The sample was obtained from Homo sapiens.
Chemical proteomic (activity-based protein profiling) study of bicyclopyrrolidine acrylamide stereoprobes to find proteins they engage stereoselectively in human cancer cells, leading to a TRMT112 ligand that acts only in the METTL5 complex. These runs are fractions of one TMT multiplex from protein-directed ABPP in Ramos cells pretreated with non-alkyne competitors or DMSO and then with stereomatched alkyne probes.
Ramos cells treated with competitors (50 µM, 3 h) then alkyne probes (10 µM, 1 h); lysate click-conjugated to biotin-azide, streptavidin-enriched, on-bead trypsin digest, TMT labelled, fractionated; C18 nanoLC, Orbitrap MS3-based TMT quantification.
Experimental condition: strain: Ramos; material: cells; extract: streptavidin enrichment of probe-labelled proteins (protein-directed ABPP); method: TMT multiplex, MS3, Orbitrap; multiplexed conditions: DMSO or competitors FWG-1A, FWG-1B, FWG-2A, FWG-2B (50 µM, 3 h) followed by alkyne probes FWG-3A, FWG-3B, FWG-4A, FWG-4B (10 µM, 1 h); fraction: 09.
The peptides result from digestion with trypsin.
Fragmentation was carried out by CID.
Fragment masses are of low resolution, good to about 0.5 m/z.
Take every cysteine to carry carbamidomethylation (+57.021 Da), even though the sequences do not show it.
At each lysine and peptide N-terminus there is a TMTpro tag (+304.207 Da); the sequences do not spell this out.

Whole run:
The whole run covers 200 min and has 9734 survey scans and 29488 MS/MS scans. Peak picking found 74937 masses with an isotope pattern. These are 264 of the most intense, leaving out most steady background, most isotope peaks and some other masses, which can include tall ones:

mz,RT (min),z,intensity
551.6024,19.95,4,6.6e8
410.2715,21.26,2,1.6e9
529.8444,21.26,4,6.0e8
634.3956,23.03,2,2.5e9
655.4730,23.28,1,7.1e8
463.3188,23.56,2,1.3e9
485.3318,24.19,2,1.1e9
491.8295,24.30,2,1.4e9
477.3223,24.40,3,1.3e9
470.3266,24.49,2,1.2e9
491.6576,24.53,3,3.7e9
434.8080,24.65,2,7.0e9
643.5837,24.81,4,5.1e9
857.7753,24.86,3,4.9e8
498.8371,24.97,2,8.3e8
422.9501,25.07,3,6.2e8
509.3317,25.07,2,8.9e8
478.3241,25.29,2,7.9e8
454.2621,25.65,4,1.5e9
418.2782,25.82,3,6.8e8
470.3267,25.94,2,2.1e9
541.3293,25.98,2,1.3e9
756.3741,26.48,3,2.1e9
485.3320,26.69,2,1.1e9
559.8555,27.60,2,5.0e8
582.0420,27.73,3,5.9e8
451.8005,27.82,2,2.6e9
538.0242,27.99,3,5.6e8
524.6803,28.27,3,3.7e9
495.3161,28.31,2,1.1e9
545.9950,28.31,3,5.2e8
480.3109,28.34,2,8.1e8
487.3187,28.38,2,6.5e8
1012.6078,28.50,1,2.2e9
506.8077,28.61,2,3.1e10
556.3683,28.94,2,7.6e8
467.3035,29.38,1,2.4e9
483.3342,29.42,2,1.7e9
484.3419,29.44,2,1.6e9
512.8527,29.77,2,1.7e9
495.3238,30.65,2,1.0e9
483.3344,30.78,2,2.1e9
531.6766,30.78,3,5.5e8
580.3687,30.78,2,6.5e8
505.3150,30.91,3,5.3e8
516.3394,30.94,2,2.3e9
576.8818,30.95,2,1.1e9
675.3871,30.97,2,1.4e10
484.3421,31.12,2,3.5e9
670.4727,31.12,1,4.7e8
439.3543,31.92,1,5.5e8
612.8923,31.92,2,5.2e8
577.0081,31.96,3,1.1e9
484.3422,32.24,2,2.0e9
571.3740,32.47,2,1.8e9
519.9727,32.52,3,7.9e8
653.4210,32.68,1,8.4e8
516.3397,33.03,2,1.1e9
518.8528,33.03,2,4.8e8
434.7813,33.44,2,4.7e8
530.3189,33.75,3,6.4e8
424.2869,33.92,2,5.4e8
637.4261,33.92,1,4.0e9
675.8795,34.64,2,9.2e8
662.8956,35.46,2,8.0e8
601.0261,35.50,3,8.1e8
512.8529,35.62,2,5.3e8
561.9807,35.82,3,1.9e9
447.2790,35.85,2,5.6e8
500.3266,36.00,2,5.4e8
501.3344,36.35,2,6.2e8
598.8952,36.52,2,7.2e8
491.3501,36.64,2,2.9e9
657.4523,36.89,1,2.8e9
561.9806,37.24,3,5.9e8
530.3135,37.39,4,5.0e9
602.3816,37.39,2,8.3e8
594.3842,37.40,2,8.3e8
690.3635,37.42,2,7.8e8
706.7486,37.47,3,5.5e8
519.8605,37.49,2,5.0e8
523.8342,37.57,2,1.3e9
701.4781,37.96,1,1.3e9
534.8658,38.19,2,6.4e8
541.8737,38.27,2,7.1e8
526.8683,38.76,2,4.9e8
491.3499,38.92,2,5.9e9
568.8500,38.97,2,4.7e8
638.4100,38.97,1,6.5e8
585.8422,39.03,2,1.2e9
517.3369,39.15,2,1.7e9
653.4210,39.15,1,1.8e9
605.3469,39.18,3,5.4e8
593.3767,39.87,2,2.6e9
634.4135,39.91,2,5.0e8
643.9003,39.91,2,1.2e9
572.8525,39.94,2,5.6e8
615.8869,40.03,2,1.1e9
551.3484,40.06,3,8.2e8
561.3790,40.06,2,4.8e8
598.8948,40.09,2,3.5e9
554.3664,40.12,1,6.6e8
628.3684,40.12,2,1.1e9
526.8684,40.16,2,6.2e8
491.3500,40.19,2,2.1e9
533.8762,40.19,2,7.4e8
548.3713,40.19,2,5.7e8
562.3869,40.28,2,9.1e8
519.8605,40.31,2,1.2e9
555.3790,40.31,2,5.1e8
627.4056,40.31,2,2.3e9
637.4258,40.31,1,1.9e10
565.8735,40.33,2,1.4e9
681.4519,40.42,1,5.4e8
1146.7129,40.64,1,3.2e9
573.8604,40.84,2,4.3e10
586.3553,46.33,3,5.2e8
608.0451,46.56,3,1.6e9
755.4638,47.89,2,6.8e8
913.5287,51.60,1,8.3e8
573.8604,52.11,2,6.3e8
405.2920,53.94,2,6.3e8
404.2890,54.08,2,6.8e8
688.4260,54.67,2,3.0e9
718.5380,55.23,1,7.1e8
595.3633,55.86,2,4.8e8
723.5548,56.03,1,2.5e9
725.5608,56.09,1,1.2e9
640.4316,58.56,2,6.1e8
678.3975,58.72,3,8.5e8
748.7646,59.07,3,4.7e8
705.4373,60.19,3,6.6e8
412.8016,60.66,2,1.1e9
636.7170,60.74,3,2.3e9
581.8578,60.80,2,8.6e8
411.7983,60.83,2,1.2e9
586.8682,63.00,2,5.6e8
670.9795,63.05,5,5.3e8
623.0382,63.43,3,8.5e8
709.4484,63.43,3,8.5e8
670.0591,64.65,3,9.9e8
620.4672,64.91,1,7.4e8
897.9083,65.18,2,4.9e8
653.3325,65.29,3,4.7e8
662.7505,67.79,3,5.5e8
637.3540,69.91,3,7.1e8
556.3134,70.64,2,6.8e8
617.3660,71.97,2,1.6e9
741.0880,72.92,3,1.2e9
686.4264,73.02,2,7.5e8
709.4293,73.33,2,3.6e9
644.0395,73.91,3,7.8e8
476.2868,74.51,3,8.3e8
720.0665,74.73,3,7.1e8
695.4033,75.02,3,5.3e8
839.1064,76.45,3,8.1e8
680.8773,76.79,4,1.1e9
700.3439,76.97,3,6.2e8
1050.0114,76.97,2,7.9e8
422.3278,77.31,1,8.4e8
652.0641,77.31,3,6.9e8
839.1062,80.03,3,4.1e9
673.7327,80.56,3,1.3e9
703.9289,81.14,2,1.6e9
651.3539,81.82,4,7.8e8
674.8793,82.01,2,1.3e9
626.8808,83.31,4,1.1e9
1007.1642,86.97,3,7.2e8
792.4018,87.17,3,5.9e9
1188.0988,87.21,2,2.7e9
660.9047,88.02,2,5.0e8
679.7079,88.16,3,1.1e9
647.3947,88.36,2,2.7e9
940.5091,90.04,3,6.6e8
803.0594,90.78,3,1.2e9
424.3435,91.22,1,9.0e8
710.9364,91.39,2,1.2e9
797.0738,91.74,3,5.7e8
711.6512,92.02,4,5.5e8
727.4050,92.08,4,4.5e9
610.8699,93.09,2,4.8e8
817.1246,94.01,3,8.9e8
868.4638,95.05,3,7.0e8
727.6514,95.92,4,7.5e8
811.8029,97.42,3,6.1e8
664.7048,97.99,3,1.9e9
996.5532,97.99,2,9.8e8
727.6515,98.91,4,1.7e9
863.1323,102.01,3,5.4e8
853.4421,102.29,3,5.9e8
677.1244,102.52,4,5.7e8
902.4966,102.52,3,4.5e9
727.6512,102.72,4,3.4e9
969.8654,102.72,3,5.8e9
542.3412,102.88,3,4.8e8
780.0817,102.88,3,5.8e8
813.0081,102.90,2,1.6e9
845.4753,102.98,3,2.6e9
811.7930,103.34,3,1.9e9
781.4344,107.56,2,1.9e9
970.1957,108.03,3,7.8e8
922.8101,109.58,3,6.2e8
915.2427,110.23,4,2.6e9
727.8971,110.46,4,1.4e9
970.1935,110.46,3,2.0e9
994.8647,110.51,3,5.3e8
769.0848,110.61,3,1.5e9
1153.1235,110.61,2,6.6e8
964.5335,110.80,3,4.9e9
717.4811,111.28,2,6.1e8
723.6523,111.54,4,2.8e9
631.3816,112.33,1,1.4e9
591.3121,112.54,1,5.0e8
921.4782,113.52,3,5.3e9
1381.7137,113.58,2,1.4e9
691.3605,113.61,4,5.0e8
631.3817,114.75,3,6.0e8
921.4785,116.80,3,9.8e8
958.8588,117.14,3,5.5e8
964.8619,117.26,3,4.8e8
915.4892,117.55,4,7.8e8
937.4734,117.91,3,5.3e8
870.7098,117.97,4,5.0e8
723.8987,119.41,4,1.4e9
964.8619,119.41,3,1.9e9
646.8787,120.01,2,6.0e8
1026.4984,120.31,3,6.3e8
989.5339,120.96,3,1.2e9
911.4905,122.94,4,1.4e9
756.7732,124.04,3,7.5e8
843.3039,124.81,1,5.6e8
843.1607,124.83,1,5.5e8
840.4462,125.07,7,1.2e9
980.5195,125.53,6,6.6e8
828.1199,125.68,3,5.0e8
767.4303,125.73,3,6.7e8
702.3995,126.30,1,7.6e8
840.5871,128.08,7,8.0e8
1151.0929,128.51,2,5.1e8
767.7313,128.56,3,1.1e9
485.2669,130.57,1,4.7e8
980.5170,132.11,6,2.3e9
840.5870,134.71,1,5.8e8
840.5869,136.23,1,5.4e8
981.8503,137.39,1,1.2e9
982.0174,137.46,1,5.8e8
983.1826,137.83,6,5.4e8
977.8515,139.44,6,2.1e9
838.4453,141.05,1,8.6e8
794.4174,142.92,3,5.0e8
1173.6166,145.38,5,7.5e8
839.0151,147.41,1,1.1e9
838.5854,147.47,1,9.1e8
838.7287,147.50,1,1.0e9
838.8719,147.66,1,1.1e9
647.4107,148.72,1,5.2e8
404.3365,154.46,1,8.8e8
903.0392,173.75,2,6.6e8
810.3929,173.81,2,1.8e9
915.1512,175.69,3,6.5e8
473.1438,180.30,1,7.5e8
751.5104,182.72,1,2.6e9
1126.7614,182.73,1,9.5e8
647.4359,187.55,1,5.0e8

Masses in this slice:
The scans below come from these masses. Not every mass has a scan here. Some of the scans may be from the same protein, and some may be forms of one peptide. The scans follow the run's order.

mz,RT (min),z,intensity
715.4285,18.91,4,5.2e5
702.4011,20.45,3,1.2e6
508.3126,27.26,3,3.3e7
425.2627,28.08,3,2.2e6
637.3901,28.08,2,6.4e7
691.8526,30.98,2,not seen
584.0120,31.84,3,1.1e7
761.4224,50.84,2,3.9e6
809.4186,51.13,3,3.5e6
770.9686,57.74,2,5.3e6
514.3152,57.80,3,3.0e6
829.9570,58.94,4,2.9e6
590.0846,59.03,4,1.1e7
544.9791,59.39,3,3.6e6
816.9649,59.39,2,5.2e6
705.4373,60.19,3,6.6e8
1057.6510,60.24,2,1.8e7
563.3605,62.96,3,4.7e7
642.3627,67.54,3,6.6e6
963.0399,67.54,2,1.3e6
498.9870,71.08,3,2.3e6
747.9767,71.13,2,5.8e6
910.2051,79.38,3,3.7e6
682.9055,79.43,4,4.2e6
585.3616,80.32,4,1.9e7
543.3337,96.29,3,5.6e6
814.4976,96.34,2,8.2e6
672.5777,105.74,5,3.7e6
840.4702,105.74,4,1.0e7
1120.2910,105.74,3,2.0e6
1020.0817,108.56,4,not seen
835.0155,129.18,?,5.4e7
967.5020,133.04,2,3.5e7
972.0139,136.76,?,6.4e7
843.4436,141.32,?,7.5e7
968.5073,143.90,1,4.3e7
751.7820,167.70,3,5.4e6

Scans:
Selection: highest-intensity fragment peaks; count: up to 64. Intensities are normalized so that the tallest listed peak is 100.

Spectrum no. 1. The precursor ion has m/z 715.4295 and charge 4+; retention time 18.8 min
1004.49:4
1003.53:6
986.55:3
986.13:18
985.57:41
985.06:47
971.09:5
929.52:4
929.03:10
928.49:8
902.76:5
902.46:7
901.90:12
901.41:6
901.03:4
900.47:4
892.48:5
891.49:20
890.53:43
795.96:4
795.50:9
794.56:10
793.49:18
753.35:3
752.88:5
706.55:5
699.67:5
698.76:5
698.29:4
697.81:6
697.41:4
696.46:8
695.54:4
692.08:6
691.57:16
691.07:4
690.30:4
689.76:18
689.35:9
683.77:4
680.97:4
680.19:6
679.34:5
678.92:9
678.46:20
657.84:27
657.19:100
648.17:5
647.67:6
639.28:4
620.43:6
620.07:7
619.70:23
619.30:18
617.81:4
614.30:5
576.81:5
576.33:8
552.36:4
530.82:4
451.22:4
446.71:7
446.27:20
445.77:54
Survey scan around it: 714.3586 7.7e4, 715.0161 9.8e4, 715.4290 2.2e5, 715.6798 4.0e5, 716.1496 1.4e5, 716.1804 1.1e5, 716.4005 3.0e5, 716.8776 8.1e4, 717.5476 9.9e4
ID: KKGEPHHELPPGSTK 0.99
Labelled peaks: y6++ 445.77; y2 552.36; b8+++ 619.70; b9+++ 657.19; b4++ 678.92; b10+++ 689.76; y4 696.46; y4 isotope 697.41; y5 793.49; y5 isotope 794.56; y6 890.53; y6 isotope 891.49; b8++ 929.03; b9++ 985.06; y7 1003.53; y7 isotope 1004.49

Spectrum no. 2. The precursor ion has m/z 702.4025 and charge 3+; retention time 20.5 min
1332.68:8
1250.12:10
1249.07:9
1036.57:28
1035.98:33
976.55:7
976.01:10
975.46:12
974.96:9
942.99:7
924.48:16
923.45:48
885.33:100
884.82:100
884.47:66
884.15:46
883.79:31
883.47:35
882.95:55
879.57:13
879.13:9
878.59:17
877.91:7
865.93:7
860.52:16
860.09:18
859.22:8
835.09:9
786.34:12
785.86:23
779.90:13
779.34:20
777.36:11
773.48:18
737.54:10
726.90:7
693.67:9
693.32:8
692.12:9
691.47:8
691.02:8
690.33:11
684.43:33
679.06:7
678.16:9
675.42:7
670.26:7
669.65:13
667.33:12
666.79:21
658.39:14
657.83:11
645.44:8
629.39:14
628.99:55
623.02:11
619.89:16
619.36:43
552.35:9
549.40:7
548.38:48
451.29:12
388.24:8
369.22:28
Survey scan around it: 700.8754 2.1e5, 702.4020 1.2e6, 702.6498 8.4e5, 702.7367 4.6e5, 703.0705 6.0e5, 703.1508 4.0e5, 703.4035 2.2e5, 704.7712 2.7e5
ID: RALPNNTSSSPQPK 0.90
Labelled peaks: y1 451.29; y2 548.38; y2 isotope 549.40; b3 645.44; b10-H2O++ 657.83; b10++ 666.79; y4 773.48; b12++ 779.34; y5 860.52; b10 1332.68

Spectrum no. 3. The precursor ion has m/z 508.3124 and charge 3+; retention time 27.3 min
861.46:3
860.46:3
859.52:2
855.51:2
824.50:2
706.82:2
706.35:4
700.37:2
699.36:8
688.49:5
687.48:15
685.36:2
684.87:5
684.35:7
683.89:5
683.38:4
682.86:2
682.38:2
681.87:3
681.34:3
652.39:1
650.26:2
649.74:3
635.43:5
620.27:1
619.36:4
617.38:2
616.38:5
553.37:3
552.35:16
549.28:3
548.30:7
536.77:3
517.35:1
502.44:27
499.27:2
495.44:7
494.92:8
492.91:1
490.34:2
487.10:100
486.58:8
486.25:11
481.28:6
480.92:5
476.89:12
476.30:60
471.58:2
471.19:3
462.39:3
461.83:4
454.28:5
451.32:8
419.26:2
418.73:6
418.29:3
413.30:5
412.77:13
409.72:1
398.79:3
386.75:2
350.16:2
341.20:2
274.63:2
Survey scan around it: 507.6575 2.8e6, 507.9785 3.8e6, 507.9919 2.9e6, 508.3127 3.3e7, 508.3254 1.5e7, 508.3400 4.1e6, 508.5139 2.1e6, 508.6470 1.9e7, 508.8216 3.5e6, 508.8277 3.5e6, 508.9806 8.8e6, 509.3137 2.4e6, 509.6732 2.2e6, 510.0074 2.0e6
ID: LVVAHM(ox)TK 0.99
Labelled peaks: b5++ 412.77; b1 418.29; y4++ 418.73; y1 451.32; y5++ 454.28; b6++ 486.25; p-H2O+++ 502.44; b7++ 536.77; y2 552.35; b3 616.38; b3 isotope 617.38; y3-H2O 681.34; b4 687.48; b4 isotope 688.49; y3 699.36; y3 isotope 700.37; b5 824.50

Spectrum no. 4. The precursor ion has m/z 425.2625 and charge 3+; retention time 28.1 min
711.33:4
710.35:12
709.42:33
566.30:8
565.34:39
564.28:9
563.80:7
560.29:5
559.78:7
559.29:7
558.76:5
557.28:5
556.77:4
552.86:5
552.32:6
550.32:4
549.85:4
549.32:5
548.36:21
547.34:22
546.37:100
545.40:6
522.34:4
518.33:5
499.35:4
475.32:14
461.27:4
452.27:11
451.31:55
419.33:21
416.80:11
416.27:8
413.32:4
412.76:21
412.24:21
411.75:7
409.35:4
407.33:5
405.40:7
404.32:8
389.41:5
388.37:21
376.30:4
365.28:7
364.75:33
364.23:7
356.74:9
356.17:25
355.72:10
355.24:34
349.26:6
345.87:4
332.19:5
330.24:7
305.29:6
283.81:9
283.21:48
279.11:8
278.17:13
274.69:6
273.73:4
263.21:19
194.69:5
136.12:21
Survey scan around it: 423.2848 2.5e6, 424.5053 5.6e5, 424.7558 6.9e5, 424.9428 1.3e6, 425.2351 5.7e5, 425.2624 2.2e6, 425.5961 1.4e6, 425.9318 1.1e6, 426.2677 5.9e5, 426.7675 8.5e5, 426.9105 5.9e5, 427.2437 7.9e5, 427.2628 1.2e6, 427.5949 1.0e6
ID: VAAYGGK 0.95
Labelled peaks: Y immonium 136.12; y3++ 283.21; b4++ 355.24; y4++ 364.75; a1 376.30; b1 404.32; b6++ 412.24; p-H2O+++ 419.33; y1 451.31; y1 isotope 452.27; b2 475.32; a3 518.33; b3 546.37; y3 565.34; y3 isotope 566.30; b4 709.42; b4 isotope 710.35

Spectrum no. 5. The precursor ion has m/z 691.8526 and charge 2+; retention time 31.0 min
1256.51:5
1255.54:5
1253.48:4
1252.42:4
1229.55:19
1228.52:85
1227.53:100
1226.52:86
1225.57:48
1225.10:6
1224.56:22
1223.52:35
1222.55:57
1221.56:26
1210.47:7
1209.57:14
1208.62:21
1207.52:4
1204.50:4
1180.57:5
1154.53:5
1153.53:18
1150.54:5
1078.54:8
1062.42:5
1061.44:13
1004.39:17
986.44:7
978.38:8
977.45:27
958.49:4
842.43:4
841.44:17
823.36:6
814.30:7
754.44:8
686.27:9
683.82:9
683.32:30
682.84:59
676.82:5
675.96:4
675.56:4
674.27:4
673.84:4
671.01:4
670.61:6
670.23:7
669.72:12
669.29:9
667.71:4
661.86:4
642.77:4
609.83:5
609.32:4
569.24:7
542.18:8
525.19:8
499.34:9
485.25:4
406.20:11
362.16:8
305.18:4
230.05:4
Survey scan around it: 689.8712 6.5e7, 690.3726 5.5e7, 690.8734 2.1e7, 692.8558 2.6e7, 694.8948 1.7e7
ID: TYQGSYGFR 0.99
Labelled peaks: y2-NH3 305.18; y3-NH3 362.16; b1 406.20; y4-NH3 525.19; y4 542.18; b2 569.24; a3 669.29; p-H2O++ 682.84; y6 686.27; b4 754.44; y7 814.30; b5-H2O 823.36; b5 841.44; b5 isotope 842.43; y8 977.45; y8 isotope 978.38; b6-H2O 986.44; b6 1004.39; b7 1061.44; b7 isotope 1062.42; a8 1180.57; b8 1208.62; b8 isotope 1209.57

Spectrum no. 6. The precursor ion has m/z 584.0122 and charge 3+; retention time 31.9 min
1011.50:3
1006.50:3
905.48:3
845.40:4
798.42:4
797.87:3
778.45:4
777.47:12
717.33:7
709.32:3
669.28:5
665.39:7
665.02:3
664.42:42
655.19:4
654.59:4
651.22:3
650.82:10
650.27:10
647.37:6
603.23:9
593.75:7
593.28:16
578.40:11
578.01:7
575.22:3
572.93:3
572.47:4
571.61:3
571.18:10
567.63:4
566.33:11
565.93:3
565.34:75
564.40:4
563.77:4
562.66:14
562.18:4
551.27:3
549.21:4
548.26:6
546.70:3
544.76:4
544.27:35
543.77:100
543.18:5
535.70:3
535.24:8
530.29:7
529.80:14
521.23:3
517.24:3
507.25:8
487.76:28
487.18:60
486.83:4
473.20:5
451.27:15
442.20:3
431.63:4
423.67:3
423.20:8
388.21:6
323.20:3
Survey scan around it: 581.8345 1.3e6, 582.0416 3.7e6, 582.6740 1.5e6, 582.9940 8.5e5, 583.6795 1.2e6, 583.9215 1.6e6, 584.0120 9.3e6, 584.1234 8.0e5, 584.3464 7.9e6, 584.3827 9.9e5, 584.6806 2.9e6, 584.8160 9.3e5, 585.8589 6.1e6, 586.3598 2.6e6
ID: HFQQQLVNK 0.99
Labelled peaks: b4++ 423.20; b1 442.20; y1 451.27; b5++ 487.18; y6++ 517.24; b6++ 543.77; y2-NH3 548.26; y2 565.34; b7++ 593.28; y3-NH3 647.37; b8++ 650.82; y3 664.42; b3 717.33; y4 777.47; y4 isotope 778.45; b4 845.40; y5 905.48

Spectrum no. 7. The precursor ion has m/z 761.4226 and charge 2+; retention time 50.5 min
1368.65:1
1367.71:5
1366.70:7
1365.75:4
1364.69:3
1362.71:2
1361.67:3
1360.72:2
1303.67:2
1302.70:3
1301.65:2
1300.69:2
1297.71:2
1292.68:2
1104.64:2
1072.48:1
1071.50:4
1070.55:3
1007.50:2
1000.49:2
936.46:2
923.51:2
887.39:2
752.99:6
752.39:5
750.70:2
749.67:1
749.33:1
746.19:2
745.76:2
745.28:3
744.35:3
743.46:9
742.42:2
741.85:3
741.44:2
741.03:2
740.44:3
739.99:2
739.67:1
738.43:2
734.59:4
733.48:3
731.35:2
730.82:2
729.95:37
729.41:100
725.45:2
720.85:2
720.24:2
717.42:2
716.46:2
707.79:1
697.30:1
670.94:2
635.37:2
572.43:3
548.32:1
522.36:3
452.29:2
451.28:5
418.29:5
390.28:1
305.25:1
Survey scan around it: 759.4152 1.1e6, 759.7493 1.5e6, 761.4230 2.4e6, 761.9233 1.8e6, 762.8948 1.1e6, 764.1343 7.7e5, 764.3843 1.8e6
ID: M(ox)FCQLAK 0.90
Labelled peaks: y1 451.28; y2 522.36; p-H2O++ 752.39; y5 923.51; y6 1070.55; b6 1071.50; b6 isotope 1072.48

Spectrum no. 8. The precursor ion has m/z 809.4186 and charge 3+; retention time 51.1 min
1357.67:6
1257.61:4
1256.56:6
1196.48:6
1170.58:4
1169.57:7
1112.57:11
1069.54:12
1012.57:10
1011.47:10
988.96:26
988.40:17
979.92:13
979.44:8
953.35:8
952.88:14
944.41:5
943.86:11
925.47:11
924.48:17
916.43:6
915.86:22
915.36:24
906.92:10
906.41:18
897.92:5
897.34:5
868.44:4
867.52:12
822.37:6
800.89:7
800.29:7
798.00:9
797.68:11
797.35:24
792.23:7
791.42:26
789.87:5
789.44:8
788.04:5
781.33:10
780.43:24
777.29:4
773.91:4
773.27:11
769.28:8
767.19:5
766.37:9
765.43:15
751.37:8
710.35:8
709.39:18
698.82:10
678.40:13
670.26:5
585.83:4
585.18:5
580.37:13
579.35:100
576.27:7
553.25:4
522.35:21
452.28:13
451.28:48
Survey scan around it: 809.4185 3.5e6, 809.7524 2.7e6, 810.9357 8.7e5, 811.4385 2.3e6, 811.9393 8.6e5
ID: FTGVASGSTGSTGSCSVGAK 0.99
Labelled peaks: y1 451.28; y2 522.35; b2 553.25; b10-H2O++ 576.27; y3 579.35; y3 isotope 580.37; y4 678.40; b13-H2O++ 698.82; b4 709.39; b4 isotope 710.35; b14++ 751.37; y5 765.43; y5 isotope 766.37; b5 780.43; b5 isotope 781.33; b15-H2O++ 822.37; b6 867.52; b6 isotope 868.44; b7-H2O 906.41; b7 924.48; y6 925.47; b18++ 952.88; b19++ 988.96; b8 1011.47; y8 1069.54; b9 1112.57; b10 1169.57; b11 1256.56; b12 1357.67

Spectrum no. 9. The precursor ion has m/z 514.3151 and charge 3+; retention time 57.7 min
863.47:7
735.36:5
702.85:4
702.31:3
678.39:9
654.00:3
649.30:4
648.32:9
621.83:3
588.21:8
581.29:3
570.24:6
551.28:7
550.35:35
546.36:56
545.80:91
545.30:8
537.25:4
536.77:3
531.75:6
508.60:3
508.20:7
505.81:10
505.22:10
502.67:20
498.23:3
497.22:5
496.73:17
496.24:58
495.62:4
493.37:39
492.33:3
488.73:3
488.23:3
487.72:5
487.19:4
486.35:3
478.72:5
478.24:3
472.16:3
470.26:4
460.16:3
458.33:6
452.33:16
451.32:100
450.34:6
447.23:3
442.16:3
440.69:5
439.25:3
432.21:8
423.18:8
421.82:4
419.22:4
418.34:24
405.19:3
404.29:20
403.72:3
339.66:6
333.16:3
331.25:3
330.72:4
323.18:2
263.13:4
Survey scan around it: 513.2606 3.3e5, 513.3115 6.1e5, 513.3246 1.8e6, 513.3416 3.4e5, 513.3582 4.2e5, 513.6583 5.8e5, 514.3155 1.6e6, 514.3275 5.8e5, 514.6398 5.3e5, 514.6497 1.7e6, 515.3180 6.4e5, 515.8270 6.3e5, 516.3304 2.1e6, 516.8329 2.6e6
ID: M(ox)LLQNAVK 0.99
Labelled peaks: y5++ 432.21; y1 451.32; y1 isotope 452.33; b6++ 496.24; y7++ 545.30; y2 550.35; y2 isotope 551.28; b3 678.39; y4 735.36; y5 863.47

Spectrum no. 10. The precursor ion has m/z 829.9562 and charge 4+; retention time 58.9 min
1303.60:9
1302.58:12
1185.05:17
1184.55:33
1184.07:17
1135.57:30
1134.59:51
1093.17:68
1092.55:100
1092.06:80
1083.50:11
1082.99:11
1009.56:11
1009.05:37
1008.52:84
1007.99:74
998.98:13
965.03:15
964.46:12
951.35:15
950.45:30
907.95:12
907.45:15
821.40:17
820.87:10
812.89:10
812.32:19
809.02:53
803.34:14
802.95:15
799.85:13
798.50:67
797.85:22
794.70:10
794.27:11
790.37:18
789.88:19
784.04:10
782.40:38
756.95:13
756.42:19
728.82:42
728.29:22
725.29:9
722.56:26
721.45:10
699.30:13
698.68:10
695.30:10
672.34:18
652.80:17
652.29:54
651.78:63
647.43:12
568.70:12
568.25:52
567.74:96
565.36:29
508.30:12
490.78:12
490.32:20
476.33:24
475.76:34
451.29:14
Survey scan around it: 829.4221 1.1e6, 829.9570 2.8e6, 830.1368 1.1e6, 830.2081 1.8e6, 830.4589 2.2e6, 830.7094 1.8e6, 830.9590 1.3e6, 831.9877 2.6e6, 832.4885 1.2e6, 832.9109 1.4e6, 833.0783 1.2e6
ID: LKEPGPPLASSQGGSPAPSPAGCGGK 0.99
Labelled peaks: y1 451.29; y7++ 475.76; b3++ or y2-H2O 490.32; y2 508.30; y3 565.36; y9++ or b5++ 567.74; y4 725.29; b9++ 756.42; y5 782.40; b12++ 907.45; y7 950.45; y7 isotope 951.35; b14++ 965.03; b15++ 1008.52; b17++ 1092.06; y9 1134.59; y9 isotope 1135.57; b19++ 1184.55; y11 1302.58; y11 isotope 1303.60

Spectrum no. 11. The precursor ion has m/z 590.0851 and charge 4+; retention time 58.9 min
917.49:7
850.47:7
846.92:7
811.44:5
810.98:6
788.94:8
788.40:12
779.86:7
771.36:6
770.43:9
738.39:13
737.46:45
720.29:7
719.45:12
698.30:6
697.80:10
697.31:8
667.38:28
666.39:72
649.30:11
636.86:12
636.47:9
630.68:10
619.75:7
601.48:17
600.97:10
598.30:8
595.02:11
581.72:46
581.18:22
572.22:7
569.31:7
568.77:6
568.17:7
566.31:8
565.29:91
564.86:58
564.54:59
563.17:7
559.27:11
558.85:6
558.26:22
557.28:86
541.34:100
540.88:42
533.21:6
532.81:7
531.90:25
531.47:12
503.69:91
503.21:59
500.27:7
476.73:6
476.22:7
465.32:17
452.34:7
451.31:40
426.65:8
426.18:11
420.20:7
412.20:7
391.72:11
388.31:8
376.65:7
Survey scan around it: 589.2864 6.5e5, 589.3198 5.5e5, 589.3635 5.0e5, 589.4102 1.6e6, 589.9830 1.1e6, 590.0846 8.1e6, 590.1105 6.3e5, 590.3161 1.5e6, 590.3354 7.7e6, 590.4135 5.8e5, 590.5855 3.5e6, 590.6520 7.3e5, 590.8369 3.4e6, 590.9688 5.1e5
ID: DHPQFLTLHNLATNK 0.99
Labelled peaks: b4++ 391.72; b1 420.20; y1 451.31; y1 isotope 452.34; b5++ or b9+++ 465.32; b10+++ 503.21; b11+++ 541.34; b2 557.28; b2 isotope 558.26; b12+++ 564.86; y2 565.29; y2 isotope 566.31; y3 666.39; y3 isotope 667.38; y4-H2O 719.45; y4-H2O isotope 720.29; y4 737.46; y4 isotope 738.39; y11++ 788.40; b11++ 810.98; y5 850.47

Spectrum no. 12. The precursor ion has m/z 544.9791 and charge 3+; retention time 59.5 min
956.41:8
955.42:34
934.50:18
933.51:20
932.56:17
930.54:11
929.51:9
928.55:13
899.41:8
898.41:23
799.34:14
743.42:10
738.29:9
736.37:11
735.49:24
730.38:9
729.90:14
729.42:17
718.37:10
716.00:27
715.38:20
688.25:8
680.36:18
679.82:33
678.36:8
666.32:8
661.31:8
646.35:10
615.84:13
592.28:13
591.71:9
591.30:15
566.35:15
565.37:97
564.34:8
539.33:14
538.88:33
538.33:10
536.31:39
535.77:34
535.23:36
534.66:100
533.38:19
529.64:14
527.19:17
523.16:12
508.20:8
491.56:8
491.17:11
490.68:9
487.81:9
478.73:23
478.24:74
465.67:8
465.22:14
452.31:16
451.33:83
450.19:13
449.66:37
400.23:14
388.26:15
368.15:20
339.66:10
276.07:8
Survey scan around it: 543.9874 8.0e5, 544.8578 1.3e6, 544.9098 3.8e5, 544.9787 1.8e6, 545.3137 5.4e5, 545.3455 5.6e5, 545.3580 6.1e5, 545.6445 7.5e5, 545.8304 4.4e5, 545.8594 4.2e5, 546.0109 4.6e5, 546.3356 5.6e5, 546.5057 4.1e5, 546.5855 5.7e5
ID: CGRGYQKR 0.95
Labelled peaks: b3++ 339.66; b4++ or y3++ 368.15; b5++ or y4++ 449.66; b1 465.22; y5++ 478.24; p-H2O+++ 538.88; b3-NH3 661.31; b3 678.36; b7++ 729.90; y3 or b4 735.49; b5 or y4 898.41; y5 955.42; y5 isotope 956.41

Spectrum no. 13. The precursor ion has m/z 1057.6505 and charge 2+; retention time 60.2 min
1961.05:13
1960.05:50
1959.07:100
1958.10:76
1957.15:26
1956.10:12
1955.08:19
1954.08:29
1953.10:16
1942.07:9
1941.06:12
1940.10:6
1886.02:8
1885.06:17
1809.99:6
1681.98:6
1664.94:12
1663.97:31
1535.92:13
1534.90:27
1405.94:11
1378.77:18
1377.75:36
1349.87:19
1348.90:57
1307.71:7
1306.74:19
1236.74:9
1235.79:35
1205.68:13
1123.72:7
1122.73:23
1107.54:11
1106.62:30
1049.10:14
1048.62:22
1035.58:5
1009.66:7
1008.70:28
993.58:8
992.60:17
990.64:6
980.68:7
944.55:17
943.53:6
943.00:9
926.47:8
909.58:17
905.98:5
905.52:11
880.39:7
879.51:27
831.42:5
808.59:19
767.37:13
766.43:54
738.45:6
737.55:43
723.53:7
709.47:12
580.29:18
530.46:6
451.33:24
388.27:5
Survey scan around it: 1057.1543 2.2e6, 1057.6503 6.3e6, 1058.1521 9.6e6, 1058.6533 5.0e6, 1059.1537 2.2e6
ID: KATVNLLGEEK 0.99
Labelled peaks: y1 451.33; y2 580.29; a1 or y3 709.47; b1 737.55; b1 isotope 738.45; y4 766.43; y4 isotope 767.37; b2 808.59; y5 879.51; y5 isotope 880.39; b3 909.58; a4 980.68; b4-H2O 990.64; y6 992.60; y6 isotope 993.58; b4 1008.70; b4 isotope 1009.66; p-H2O++ 1048.62; y7 1106.62; y7 isotope 1107.54; b5 1122.73; b5 isotope 1123.72; y8 1205.68; b6 1235.79; b6 isotope 1236.74; y9 1306.74; y9 isotope 1307.71; b7 1348.90; b7 isotope 1349.87; y10 1377.75; y10 isotope 1378.77; b8 1405.94; b9 1534.90; b9 isotope 1535.92; b10 1663.97; b10 isotope 1664.94

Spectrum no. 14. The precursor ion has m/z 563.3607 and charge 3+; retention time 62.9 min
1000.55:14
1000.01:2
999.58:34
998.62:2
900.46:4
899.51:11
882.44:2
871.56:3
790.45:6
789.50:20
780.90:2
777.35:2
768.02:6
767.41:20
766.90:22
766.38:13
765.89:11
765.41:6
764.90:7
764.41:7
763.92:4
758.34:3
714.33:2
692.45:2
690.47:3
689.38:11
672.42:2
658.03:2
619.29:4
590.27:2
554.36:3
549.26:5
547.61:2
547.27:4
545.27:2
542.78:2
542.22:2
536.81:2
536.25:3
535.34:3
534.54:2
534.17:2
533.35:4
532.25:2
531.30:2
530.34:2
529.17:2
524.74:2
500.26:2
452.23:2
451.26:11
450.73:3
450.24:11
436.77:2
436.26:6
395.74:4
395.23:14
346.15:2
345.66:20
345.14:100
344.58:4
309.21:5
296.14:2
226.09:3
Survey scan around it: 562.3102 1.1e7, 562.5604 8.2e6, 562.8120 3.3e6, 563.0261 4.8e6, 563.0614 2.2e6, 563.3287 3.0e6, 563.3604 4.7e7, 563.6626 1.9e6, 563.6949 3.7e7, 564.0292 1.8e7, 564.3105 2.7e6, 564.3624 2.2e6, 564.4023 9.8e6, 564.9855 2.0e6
ID: RLDPIPQLK 0.99
Labelled peaks: y1++ 226.09; b3++ 345.14; y4++ 395.23; b5++ 450.24; y1 451.26; y1 isotope 452.23; b3 689.38; b3 isotope 690.47; y3 692.45; y4 789.50; y4 isotope 790.45; b5 899.51; b5 isotope 900.46; y6 999.58

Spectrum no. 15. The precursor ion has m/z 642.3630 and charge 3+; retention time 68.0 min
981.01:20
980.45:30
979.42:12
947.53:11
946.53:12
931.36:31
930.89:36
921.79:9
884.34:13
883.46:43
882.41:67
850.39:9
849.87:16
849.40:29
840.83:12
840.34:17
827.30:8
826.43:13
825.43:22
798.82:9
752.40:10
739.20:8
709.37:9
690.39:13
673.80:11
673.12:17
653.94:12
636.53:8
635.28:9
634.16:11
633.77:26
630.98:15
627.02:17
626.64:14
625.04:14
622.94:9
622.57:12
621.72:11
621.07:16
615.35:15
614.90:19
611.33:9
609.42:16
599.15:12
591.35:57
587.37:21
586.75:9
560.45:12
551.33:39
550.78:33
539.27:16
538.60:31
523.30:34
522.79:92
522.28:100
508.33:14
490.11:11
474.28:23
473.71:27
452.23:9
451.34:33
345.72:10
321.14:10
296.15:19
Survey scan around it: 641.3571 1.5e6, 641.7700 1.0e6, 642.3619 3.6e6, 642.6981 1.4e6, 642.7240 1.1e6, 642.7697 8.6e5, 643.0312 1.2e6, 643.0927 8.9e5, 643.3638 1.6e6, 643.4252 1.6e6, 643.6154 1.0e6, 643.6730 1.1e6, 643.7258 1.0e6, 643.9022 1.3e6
ID: FTNSAGPPPPGFK 0.98
Labelled peaks: y1 451.34; y6++ 473.71; y7++ 522.28; b8++ 538.60; y8++ 550.78; b9++ 587.37; y4 752.40; b5 825.43; b5 isotope 826.43; y5 849.40; b6 882.41; b6 isotope 883.46; y6 946.53; b7 979.42

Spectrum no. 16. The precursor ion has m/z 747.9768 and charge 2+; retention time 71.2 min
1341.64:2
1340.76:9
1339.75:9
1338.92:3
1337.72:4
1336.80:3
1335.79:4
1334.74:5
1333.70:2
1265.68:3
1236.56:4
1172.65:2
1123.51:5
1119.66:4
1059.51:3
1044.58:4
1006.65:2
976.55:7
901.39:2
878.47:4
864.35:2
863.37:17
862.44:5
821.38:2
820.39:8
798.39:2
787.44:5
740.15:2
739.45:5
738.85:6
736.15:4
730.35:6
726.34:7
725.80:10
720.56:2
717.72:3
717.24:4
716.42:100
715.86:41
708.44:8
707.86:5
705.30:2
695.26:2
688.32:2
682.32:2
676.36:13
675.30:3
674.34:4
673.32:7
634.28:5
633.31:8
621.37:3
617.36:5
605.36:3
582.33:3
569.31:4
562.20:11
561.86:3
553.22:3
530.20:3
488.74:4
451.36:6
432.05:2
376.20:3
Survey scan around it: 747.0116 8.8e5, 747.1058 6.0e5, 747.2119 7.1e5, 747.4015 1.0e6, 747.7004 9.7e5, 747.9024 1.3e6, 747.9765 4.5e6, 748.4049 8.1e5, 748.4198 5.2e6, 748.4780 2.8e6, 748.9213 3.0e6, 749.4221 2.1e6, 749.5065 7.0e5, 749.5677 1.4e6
ID: ALQGISGLK 0.90
Labelled peaks: b1 376.20; y1 451.36; b3 617.36; y3 621.37; y4 708.44; b5 787.44; y6 878.47; y7 1006.65; b8 1044.58; y8 1119.66

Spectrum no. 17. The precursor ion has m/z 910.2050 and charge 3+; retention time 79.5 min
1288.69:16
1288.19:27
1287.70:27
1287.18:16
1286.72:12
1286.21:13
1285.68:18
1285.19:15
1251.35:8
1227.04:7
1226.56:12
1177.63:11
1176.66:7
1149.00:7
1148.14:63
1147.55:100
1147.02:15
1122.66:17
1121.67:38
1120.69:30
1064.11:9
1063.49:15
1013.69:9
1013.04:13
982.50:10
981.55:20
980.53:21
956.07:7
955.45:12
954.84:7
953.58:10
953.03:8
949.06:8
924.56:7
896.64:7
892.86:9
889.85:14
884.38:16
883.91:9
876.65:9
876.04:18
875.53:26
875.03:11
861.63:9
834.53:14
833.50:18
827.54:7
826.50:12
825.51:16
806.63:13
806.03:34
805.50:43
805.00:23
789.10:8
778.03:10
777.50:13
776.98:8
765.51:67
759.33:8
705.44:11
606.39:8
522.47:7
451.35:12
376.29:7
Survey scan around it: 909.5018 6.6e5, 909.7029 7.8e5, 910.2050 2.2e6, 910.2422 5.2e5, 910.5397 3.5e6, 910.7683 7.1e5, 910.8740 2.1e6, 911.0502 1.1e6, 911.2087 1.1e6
ID: ATEVQFPVKPVVSSEAK 0.99
Labelled peaks: b1 376.29; y1 451.35; y2 522.47; b3 606.39; b4 705.44; y9++ 776.98; b9++ 805.00; y5 825.51; b5 833.50; y11++ 875.53; y6 924.56; y12++ 949.06; b12++ 953.03; b6 980.53; y13++ 1013.04; y8 1120.69; b8 1176.66; y16++ 1177.63

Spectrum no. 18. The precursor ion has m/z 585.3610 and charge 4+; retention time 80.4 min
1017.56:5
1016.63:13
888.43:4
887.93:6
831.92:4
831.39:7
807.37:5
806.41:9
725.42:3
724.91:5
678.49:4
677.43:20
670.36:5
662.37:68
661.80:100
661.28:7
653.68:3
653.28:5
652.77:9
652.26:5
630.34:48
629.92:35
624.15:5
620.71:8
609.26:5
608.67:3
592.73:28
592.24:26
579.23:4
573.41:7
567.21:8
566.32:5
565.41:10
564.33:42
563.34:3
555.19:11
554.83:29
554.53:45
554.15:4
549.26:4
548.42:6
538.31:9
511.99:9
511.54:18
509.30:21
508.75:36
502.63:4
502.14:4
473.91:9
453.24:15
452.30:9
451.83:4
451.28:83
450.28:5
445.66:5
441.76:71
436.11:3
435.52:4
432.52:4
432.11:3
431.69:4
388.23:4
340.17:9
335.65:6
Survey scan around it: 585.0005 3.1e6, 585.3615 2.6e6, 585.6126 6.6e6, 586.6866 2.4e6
ID: HLDGYKPLELLK 0.99
Labelled peaks: b3++ 335.65; b6+++ 441.76; b5++ 445.66; y1 451.28; b7+++ 473.91; y6++ 508.75; b8+++ 511.99; y8+++ or b2-NH3 538.31; b9+++ 554.83; b2 555.19; y2 564.33; y2 isotope 565.41; b11+++ 630.34; b6-H2O++ 652.77; b6++ 661.80; b3 670.36; y3 677.43; y3 isotope 678.49; y7++ 724.91; y4 or y8++ 806.41; b9++ 831.39; b10++ 887.93; y6 1016.63; y6 isotope 1017.56

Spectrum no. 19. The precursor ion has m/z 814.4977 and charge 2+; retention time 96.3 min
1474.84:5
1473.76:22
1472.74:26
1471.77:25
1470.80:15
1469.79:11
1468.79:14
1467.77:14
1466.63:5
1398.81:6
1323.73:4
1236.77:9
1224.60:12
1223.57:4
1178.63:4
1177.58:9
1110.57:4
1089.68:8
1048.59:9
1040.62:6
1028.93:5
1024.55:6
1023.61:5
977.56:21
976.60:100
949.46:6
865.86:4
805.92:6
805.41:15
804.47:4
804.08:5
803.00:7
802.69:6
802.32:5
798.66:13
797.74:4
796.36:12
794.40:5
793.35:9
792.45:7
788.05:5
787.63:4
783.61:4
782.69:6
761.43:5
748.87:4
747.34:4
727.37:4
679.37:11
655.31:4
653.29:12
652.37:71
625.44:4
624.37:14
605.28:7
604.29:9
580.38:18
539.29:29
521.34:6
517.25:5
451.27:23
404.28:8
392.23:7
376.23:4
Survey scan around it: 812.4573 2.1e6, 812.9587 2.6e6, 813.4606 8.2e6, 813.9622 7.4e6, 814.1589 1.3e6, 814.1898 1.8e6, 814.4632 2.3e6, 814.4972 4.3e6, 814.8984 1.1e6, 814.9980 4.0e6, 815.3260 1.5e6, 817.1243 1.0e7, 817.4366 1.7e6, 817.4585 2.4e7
ID: SFIPSLVEK 0.99
Labelled peaks: b1 392.23; y1 451.27; b2-H2O 521.34; b2 539.29; y2 580.38; a3 624.37; b3 652.37; b3 isotope 653.29; y3 679.37; y4 792.45; p-H2O++ 805.41; b6 949.46; y6 976.60; y6 isotope 977.56; b7 1048.59; y7 1089.68; b8 1177.58; b8 isotope 1178.63; y8 1236.77

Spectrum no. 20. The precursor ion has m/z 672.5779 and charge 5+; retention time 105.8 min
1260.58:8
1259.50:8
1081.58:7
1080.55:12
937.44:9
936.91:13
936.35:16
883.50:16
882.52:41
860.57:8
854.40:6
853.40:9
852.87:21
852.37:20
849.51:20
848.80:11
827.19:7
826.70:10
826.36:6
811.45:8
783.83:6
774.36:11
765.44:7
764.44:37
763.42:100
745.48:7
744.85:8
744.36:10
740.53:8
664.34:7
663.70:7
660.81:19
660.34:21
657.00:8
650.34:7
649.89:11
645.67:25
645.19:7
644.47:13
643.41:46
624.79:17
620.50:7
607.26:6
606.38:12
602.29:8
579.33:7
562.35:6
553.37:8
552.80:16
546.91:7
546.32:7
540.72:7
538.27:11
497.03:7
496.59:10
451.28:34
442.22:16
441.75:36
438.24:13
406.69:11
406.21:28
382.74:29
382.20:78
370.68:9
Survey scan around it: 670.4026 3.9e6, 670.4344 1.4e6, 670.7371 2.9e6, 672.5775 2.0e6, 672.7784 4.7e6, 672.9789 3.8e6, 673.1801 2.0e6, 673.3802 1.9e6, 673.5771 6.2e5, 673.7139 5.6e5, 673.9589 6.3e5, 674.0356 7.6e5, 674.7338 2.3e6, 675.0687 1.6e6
ID: VAPAPAAPTPAAPAPAPSWPLSSSVPSQK 0.90
Labelled peaks: y4++ 382.20; b7++ 441.75; y1 451.28; y2 579.33; b4 643.41; b4 isotope 644.47; b5 740.53; b14++ 744.36; y4 763.42; y4 isotope 764.44; b15-H2O++ 783.83; b6 811.45; b7 882.52; b7 isotope 883.50; y15++ 936.35; b9 1080.55; b9 isotope 1081.58

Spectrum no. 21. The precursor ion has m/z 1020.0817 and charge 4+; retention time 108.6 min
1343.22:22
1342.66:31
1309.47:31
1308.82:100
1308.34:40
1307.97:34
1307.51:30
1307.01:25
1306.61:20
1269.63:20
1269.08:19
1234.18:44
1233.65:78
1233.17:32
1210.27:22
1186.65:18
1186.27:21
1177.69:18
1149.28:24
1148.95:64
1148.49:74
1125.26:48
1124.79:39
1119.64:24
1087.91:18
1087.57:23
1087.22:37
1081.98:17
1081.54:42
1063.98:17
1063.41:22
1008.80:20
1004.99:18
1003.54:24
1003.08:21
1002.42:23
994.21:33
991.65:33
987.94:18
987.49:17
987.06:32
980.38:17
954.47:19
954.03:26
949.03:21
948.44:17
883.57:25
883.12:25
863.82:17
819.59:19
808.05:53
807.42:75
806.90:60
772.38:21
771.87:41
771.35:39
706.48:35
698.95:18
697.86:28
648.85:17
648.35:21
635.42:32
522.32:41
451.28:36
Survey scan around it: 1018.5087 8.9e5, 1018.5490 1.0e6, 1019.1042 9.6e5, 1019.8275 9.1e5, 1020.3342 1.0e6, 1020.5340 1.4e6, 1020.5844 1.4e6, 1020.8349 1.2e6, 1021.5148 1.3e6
ID: KLGNNCVFAPADVTSEKDVQTALALAK 0.99
Labelled peaks: y1 451.28; y2 522.32; y3 635.42; b6++ 648.35; b7++ 697.86; y4 706.48; b8++ 771.35; b9++ 807.42; y5 819.59; y11++ 883.57; b18+++ 954.03; b19+++ 987.06; y7 991.65; b21+++ 1063.41; b22+++ 1087.22; y8 1119.64; b23+++ 1124.79; b25+++ 1186.27; y18++ 1233.65; y19++ 1269.08; y20++ 1342.66

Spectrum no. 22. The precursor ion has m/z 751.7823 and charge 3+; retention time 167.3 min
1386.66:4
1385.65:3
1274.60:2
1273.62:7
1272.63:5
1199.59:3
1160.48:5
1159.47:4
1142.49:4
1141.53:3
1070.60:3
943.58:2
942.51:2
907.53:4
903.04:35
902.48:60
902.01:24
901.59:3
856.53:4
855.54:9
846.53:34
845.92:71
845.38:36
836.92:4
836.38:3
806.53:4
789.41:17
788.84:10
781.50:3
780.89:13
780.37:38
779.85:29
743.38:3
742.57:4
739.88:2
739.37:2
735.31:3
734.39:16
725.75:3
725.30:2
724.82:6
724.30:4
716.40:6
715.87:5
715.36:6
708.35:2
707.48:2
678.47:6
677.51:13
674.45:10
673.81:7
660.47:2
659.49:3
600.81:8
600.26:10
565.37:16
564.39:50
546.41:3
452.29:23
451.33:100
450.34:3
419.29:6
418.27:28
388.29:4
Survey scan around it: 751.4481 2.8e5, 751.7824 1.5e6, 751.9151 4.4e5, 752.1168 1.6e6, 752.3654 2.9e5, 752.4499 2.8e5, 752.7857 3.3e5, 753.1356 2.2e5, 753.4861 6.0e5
ID: IPQVLSQEFTELLK 0.99
Labelled peaks: b1 418.27; b1 isotope 419.29; y1 451.33; y1 isotope 452.29; y2-H2O 546.41; y2 564.39; y2 isotope 565.37; b8++ 600.26; y3-H2O 659.49; y3 677.51; y3 isotope 678.47; b10-H2O++ 715.36; b4 742.57; b4 isotope 743.38; b11-H2O++ 780.37; b11++ 788.84; y4 806.53; b12++ 845.92; b5 855.54; b5 isotope 856.53; b13++ 902.48; y5 907.53; b6 942.51; b7 1070.60; b8 1199.59

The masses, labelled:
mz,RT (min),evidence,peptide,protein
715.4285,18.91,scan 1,KKGEPHHELPPGSTK,TP53
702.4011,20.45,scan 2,RALPNNTSSSPQPK,TP53
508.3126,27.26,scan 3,LVVAHM(ox)TK,CEPT1 (or a close relative)
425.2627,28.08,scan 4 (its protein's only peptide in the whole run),VAAYGGK,HSPG2 (rests on one peptide)
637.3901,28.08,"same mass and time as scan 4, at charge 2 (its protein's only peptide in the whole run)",VAAYGGK,HSPG2 (rests on one peptide)
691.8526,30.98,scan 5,TYQGSYGFR,TP53
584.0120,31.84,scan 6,HFQQQLVNK,FASTKD1
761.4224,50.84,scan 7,M(ox)FCQLAK,TP53
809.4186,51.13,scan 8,FTGVASGSTGSTGSCSVGAK,TLK1
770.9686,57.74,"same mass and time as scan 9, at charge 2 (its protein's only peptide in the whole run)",M(ox)LLQNAVK,DSCC1 (rests on one peptide)
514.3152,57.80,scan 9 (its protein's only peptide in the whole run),M(ox)LLQNAVK,DSCC1 (rests on one peptide)
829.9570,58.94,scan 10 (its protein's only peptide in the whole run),LKEPGPPLASSQGGSPAPSPAGCGGK,MSL1 (rests on one peptide)
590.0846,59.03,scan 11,DHPQFLTLHNLATNK,FASTKD1
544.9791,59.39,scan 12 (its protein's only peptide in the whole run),CGRGYQKR,UNC5C (rests on one peptide)
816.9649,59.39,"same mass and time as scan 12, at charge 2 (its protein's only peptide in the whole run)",CGRGYQKR,UNC5C (rests on one peptide)
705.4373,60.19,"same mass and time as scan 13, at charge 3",KATVNLLGEEK,REEP5
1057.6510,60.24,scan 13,KATVNLLGEEK,REEP5
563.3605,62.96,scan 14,RLDPIPQLK,SARAF
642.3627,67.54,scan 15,FTNSAGPPPPGFK,SARAF
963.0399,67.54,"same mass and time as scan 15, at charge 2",FTNSAGPPPPGFK,SARAF
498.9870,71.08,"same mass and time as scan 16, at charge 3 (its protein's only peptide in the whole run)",ALQGISGLK,SPTLC1 (rests on one peptide)
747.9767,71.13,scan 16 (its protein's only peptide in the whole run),ALQGISGLK,SPTLC1 (rests on one peptide)
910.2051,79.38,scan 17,ATEVQFPVKPVVSSEAK,TLK1
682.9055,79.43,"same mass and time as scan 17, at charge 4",ATEVQFPVKPVVSSEAK,TLK1
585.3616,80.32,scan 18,HLDGYKPLELLK,FASTKD1
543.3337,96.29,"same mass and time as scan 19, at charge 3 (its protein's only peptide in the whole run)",SFIPSLVEK,BOP1 (rests on one peptide)
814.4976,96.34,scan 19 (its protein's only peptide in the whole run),SFIPSLVEK,BOP1 (rests on one peptide)
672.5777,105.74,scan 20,VAPAPAAPTPAAPAPAPSWPLSSSVPSQK,TP53
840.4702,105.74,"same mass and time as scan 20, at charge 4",VAPAPAAPTPAAPAPAPSWPLSSSVPSQK,TP53
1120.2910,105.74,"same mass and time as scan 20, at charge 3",VAPAPAAPTPAAPAPAPSWPLSSSVPSQK,TP53
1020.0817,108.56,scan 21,KLGNNCVFAPADVTSEKDVQTALALAK,HSD17B10
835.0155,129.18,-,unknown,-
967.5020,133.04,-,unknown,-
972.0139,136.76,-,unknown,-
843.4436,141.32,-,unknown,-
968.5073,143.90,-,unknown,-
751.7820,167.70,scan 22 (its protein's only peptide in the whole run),IPQVLSQEFTELLK,WEE1 (rests on one peptide)

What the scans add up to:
- Scans 1, 2, 5, 7 and 20: 5 peptides of Cellular tumor antigen p53 (TP53, P04637). These scans cover residues 73-110, 133-139 and 291-319 of its 393 residues.
- Scans 6, 11 and 18: 3 peptides of FAST kinase domain-containing protein 1, mitochondrial (FASTKD1, Q53R41). These scans cover residues 94-108, 207-215 and 369-380 of its 847 residues.
- Scans 8 and 17: 2 peptides of Serine/threonine-protein kinase tousled-like 1 (TLK1, Q9UKI8). These scans cover residues 67-86 and 692-708 of its 766 residues.
- Scans 14 and 15: 2 peptides of Store-operated calcium entry-associated regulatory factor (SARAF, Q96BY9). These scans cover residues 57-65 and 217-229 of its 339 residues.